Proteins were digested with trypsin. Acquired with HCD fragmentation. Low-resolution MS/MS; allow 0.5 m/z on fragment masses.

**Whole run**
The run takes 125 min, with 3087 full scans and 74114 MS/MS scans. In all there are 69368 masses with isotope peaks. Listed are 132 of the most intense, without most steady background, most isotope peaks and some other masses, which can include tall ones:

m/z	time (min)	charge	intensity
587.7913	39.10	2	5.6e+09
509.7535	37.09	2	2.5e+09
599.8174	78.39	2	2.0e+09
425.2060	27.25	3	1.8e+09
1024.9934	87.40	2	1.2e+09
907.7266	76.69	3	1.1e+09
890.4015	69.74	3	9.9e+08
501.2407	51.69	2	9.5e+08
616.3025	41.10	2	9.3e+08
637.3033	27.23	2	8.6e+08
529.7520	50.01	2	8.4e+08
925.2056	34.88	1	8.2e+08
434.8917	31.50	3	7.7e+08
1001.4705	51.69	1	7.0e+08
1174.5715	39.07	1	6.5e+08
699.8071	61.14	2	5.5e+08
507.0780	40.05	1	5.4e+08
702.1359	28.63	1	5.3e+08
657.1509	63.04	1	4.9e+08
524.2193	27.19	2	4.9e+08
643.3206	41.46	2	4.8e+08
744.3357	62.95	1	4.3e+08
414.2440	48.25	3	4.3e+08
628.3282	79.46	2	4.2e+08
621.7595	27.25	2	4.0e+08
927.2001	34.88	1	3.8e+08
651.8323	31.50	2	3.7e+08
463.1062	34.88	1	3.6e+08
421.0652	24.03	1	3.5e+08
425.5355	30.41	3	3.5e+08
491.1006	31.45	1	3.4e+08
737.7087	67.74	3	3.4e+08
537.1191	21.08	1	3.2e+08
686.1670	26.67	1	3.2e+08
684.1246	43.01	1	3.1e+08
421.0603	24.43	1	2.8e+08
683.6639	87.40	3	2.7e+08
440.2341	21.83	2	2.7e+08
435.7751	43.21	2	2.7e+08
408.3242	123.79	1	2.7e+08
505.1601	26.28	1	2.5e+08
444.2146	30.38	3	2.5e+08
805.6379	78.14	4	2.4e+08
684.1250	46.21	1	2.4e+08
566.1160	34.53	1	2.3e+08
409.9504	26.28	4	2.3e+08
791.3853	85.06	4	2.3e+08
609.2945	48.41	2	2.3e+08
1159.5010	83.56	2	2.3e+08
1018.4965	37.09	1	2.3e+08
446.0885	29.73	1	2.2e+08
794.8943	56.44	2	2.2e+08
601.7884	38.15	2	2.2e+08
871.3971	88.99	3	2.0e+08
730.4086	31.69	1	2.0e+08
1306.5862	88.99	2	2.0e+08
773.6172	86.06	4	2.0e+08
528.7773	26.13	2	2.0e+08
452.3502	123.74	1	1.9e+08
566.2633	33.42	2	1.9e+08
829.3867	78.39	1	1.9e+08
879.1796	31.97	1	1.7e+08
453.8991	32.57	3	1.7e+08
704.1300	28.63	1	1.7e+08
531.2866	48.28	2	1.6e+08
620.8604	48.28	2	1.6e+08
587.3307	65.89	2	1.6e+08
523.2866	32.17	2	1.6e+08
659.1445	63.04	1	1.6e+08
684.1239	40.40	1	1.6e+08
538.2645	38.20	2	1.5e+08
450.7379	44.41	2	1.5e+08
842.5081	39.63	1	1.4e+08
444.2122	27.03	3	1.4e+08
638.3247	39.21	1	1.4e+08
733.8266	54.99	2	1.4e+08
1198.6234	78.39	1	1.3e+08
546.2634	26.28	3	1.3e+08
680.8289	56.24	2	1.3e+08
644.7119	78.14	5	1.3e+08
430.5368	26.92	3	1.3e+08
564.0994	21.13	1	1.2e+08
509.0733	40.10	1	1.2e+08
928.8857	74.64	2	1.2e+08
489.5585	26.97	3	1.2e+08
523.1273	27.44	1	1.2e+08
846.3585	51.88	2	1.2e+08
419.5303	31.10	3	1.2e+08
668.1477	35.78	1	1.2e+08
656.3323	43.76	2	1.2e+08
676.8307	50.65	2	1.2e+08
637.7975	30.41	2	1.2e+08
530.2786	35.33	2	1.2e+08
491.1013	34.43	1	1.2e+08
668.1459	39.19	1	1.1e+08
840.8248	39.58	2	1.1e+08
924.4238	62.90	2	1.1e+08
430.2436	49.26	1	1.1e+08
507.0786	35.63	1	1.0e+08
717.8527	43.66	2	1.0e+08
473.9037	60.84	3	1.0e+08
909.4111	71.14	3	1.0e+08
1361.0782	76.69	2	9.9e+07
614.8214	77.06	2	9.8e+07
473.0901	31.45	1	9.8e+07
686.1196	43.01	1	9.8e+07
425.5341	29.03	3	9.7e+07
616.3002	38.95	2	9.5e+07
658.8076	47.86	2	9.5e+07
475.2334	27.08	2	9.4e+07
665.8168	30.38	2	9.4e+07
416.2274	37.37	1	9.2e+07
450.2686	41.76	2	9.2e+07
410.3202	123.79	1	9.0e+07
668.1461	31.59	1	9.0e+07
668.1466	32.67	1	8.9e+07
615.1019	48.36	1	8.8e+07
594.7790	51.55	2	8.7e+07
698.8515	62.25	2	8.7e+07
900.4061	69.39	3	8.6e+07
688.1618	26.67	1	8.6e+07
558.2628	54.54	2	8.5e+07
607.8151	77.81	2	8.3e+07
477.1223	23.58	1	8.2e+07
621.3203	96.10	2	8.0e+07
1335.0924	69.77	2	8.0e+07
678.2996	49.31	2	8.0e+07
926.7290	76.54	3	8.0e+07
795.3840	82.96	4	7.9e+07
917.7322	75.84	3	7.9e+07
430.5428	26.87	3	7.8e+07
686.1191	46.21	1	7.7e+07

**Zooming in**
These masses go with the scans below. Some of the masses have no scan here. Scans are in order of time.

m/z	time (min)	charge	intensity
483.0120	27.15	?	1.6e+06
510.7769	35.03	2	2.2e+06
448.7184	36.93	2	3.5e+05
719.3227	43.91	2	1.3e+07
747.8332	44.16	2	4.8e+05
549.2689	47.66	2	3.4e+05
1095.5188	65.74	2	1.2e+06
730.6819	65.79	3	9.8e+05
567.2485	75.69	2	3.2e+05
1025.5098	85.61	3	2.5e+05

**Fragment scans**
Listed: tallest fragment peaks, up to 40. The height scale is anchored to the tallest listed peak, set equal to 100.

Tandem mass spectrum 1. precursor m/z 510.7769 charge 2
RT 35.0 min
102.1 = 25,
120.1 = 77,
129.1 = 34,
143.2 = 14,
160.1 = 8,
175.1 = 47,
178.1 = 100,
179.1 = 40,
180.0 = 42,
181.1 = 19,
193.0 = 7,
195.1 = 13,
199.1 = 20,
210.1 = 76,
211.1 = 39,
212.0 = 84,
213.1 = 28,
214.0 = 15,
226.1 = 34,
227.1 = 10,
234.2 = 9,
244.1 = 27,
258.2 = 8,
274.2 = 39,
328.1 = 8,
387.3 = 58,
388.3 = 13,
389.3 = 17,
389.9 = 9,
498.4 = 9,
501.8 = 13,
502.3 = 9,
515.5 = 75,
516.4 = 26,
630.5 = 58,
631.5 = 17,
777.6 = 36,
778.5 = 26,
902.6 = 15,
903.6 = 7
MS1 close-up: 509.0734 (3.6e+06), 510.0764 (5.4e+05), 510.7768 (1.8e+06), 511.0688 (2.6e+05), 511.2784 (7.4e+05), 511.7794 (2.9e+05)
Assignment: ENFQLTLR [very high]
What each peak is: a1+ (102.1) | immonium F (120.1) | y1+ (175.1) | b2-H2O+ (226.1) | b2+ (244.1) | y3+ (389.3) | precursor-H2O++ (501.8) | y5+ (630.5) | y5+ 13C (631.5) | y6+ (777.6)

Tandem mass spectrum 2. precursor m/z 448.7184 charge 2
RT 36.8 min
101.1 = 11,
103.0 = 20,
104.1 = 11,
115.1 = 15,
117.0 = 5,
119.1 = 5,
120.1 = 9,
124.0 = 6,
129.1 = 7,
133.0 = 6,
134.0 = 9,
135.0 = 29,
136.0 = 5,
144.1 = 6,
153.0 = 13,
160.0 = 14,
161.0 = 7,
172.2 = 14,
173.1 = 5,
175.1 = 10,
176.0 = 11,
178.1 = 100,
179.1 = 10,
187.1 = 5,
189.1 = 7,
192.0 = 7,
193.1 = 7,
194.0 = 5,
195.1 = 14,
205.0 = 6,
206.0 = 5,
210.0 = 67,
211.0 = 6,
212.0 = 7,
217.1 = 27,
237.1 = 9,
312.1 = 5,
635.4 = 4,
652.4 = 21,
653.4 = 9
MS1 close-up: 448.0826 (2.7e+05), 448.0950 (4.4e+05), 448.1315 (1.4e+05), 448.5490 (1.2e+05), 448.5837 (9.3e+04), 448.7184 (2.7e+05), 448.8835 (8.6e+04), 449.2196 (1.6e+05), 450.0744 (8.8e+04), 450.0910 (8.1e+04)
Assignment: MIFNSER [very low]
What each peak is: immonium F (120.1) | y1+ (175.1) | a2+ (217.1) | y5-NH3+ (635.4) | y5+ (652.4) | y5+ 13C (653.4)

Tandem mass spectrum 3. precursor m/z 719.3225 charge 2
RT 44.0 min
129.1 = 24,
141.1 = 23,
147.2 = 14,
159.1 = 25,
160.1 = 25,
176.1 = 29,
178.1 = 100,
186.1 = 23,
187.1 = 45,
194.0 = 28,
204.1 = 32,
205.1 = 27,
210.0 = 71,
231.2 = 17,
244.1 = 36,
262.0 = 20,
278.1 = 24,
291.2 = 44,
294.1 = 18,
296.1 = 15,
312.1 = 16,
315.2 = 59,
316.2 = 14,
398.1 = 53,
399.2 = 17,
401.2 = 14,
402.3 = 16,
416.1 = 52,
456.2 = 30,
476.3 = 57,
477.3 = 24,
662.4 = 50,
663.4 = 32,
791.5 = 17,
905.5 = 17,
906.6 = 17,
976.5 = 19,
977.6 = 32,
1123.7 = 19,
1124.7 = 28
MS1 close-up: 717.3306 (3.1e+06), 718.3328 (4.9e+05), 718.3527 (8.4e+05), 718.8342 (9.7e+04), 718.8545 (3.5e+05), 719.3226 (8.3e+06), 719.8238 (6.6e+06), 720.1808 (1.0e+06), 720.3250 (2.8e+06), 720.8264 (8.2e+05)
Assignment: ADQFANEWGQSGK [very high]
What each peak is: y1-H2O+ (129.1) | y1+ (147.2) | y2-H2O+ (186.1) | b2+ (187.1) | y2+ (204.1) | y3+ (291.2) | b3+ (315.2) | y4-H2O+ (401.2) | y4-NH3+ (402.3) | y5+ (476.3) | y5+ 13C (477.3) | y6+ (662.4) | y7+ (791.5) | y8+ (905.5) | y9+ (976.5)

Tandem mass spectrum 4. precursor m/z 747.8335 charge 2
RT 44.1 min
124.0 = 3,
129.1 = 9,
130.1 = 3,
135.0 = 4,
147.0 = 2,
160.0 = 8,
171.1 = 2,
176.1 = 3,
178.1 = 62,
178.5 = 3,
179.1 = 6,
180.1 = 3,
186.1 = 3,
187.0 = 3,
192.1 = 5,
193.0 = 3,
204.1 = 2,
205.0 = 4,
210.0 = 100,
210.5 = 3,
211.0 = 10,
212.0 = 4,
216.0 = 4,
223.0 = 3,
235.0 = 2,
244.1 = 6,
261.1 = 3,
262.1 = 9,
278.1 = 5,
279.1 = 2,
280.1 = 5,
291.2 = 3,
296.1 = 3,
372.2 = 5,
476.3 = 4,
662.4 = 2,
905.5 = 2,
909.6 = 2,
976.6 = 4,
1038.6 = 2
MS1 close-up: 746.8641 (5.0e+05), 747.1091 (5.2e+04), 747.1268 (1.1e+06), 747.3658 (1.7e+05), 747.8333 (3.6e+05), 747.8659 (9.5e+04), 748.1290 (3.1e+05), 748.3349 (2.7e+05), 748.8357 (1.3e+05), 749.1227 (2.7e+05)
Assignment: [Carbamidomethyl]-ADQFANEWGQSGK [very low]; else AD[Carbamidomethyl]QFANEWGQSGK [very low]
What each peak is (first sequence): b1+ (129.1) | y1+ (147.0) | y2-H2O+ (186.1) | y2+ (204.1) | a2+ (216.0) | b2+ (244.1) | y3+ (291.2) | b3+ (372.2) | y5+ (476.3) | y6+ (662.4) | y8+ (905.5) | y9+ (976.6)

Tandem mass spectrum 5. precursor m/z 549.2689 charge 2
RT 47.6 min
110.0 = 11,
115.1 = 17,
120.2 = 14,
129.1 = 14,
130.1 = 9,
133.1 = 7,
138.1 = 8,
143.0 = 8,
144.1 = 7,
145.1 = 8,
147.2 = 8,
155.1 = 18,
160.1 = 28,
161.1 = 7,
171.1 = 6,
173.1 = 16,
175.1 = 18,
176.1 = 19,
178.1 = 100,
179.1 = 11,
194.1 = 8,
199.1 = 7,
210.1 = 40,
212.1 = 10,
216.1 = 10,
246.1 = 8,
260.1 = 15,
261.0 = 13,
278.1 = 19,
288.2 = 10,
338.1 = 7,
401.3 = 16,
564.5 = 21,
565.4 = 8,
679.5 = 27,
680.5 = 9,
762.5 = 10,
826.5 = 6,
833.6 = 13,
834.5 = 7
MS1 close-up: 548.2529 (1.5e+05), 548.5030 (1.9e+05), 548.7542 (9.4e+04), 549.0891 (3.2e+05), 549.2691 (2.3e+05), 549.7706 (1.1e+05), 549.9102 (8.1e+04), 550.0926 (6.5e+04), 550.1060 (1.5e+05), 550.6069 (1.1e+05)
Assignment: EAAM[Oxidation]DYLLR [high]
What each peak is: a2+ (173.1) | y1+ (175.1) | y2+ (288.2) | y3+ (401.3) | y4+ (564.5) | y4+ 13C (565.4) | y5+ (679.5) | y5+ 13C (680.5) | y6+ (826.5)

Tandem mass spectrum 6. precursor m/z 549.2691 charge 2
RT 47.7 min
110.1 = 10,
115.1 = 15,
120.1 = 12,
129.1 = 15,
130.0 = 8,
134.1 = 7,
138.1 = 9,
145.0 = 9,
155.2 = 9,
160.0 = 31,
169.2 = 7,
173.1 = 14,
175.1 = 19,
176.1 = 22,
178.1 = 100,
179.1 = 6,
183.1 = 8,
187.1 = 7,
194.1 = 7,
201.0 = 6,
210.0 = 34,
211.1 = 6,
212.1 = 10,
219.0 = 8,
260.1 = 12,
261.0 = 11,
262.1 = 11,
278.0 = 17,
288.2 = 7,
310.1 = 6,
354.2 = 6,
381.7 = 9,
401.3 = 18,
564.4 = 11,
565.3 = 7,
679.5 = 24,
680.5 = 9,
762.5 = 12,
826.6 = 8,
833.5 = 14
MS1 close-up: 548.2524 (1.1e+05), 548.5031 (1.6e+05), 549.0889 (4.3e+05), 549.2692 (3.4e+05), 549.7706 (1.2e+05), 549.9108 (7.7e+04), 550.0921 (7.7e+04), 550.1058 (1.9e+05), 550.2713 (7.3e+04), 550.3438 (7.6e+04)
Same precursor as scan 5 and at about the same time. Recurring here: that scan's y1+, y2+, y3+, y4+, y5+ and y6+.
Assignment: EAAM[Oxidation]DYLLR [very high]
What each peak is: a2+ (173.1) | y1+ (175.1) | b2-H2O+ (183.1) | b2+ (201.0) | y2+ (288.2) | y3+ (401.3) | y4+ (564.4) | y5+ (679.5) | y5+ 13C (680.5) | y6+ (826.6)

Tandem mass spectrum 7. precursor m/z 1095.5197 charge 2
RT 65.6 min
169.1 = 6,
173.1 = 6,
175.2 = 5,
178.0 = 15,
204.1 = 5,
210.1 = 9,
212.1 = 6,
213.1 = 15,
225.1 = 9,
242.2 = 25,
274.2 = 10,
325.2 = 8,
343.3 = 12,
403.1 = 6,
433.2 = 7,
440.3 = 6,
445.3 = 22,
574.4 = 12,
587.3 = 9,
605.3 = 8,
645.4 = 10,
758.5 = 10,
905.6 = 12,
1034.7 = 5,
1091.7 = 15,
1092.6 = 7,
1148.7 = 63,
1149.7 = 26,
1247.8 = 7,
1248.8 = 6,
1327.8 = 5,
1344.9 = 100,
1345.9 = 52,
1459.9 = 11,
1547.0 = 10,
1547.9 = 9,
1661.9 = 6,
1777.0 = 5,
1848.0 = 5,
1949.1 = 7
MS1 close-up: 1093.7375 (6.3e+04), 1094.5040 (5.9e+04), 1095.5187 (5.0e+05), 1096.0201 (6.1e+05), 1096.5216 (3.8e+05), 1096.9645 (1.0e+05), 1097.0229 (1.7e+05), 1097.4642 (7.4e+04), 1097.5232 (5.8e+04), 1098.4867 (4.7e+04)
Assignment: IQTADDSDPVGGEFLAEGGGVR [very high]
What each peak is: y1+ (175.2) | b2-NH3+ (225.1) | b2+ (242.2) | y2+ (274.2) | b3-H2O+ (325.2) | b3+ (343.3) | y5+ (445.3) | y6+ (574.4) | y7+ (645.4) | y8+ (758.5) | y9+ (905.6) | y10+ (1034.7) | y11+ (1091.7) | y11+ 13C (1092.6) | y12+ (1148.7) | y12+ 13C (1149.7) | y13+ (1247.8) | y13+ 13C (1248.8) | y14-NH3+ (1327.8) | y14+ (1344.9) | y14+ 13C (1345.9) | y15+ (1459.9) | y16+ (1547.0) | y16+ 13C (1547.9) | y17+ (1661.9) | y18+ (1777.0) | y19+ (1848.0) | y20+ (1949.1)

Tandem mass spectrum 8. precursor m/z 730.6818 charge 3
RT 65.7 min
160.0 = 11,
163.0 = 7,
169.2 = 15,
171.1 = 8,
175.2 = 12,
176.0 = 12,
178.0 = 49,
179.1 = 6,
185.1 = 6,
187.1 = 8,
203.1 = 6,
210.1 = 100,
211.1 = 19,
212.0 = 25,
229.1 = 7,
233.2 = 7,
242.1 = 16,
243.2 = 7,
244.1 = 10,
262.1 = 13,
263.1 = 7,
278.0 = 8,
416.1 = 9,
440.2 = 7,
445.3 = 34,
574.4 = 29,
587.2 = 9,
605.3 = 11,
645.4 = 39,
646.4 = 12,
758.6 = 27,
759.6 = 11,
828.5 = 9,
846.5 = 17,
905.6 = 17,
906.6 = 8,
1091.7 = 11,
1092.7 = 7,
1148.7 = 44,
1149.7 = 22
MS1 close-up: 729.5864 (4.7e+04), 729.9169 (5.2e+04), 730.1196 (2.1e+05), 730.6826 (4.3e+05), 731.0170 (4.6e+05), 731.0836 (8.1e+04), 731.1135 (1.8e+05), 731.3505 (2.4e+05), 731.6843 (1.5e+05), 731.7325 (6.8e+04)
Same neutral mass as scan 7, in a different charge state and at about the same time. The peaks in common include scan 7's y1+, y5+, y6+, y7+, y8+, y9+, y11+ and y12+.
Assignment: IQTADDSDPVGGEFLAEGGGVR [high]
What each peak is: y1+ (175.2) | b2+ (242.1) | y5+ (445.3) | y6+ (574.4) | y7+ (645.4) | y7+ 13C (646.4) | y8+ (758.6) | y8+ 13C (759.6) | b8-H2O+ (828.5) | b8+ (846.5) | y9+ (905.6) | y9+ 13C (906.6) | y11+ (1091.7) | y11+ 13C (1092.7) | y12+ (1148.7) | y12+ 13C (1149.7)

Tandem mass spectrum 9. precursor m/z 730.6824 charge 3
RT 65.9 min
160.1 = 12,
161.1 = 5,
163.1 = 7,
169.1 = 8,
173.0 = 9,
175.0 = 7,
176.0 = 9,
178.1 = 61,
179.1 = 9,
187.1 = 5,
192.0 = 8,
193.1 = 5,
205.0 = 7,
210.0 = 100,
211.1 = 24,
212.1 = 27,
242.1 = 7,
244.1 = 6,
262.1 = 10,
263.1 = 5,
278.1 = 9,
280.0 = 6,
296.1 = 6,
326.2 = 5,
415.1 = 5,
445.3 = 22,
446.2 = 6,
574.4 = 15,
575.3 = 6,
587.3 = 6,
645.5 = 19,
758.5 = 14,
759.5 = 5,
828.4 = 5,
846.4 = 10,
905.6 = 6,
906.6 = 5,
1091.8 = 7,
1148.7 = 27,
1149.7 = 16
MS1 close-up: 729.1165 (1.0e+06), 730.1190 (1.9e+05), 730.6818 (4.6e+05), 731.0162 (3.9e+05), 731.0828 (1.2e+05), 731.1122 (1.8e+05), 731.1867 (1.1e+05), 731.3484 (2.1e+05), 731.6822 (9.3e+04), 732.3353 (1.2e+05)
Same neutral mass as scan 7, at another charge and at about the same time. Shared peaks include that scan's b2+, y5+, y6+, y7+, y8+, y9+, y11+ and y12+.
Assignment: IQTADDSDPVGGEFLAEGGGVR [high]
What each peak is: b2+ (242.1) | b3-NH3+ (326.2) | y5+ (445.3) | y5+ 13C (446.2) | y6+ (574.4) | y6+ 13C (575.3) | y7+ (645.5) | y8+ (758.5) | y8+ 13C (759.5) | b8-H2O+ (828.4) | b8+ (846.4) | y9+ (905.6) | y11+ (1091.8) | y12+ (1148.7) | y12+ 13C (1149.7)

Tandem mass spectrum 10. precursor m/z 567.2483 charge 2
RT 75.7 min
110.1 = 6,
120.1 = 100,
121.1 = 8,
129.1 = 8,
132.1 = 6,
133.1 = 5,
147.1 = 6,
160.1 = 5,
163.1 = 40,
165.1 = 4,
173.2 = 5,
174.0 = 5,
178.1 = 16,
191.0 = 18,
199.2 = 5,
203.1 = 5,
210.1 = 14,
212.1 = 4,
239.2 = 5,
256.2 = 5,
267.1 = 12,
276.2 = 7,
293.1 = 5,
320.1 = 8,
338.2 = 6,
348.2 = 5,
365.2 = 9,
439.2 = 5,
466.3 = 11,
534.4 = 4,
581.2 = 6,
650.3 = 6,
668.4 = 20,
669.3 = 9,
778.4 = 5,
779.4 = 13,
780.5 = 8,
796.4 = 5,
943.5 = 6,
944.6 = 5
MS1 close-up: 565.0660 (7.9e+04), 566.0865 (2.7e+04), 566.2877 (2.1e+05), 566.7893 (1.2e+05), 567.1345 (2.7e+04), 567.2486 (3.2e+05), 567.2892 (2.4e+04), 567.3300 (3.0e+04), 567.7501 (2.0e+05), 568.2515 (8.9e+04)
Assignment: HSLENSDM[Oxidation]GK [low]
What each peak is: y1-H2O+ (129.1) | y1+ (147.1) | b3-H2O+ (320.1) | b3+ (338.2) | a4+ (439.2) | y4+ (466.3) | b5+ (581.2) | b6+ (668.4) | b6+ 13C (669.3) | y7-H2O+ (778.4) | y7+ (796.4)

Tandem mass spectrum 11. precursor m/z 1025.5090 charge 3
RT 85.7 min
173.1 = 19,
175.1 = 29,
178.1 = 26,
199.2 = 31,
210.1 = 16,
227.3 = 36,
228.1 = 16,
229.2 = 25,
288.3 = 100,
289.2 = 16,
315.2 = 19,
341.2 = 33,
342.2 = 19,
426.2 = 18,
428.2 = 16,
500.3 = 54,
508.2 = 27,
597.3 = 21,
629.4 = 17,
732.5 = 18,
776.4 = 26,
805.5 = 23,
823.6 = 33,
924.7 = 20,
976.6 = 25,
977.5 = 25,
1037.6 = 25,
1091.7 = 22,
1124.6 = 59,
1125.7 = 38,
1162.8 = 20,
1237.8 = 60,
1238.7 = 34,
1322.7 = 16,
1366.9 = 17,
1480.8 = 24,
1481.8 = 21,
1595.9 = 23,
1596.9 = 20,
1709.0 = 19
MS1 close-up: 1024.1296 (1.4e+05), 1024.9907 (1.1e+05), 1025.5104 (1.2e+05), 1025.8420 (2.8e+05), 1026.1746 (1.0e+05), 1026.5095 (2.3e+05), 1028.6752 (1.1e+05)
Assignment: HSIAVTTLTSAGNIGEDGILSC[Carbamidomethyl]TFEPDIR [high]
What each peak is: y1+ (175.1) | y2+ (288.3) | y5++ (315.2) | y4+ (500.3) | b5+ (508.2) | y5+ (629.4) | y6+ (776.4) | b8-H2O+ (805.5) | b8+ (823.6) | b9+ (924.7) | y8+ (1037.6) | y9+ (1124.6) | y9+ 13C (1125.7) | y10+ (1237.8) | y10+ 13C (1238.7) | b14+ (1366.9) | y15+ (1709.0)

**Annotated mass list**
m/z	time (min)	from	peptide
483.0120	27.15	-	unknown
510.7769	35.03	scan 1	ENFQLTLR
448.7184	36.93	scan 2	MIFNSER (only a guess)
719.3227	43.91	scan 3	ADQFANEWGQSGK
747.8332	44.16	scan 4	[Carbamidomethyl]-ADQFANEWGQSGK (only a guess)
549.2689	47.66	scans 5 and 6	EAAM[Oxidation]DYLLR
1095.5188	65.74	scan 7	IQTADDSDPVGGEFLAEGGGVR
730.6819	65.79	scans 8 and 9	IQTADDSDPVGGEFLAEGGGVR
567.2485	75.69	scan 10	HSLENSDM[Oxidation]GK (uncertain)
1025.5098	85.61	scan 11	HSIAVTTLTSAGNIGEDGILSC[Carbamidomethyl]TFEPDIR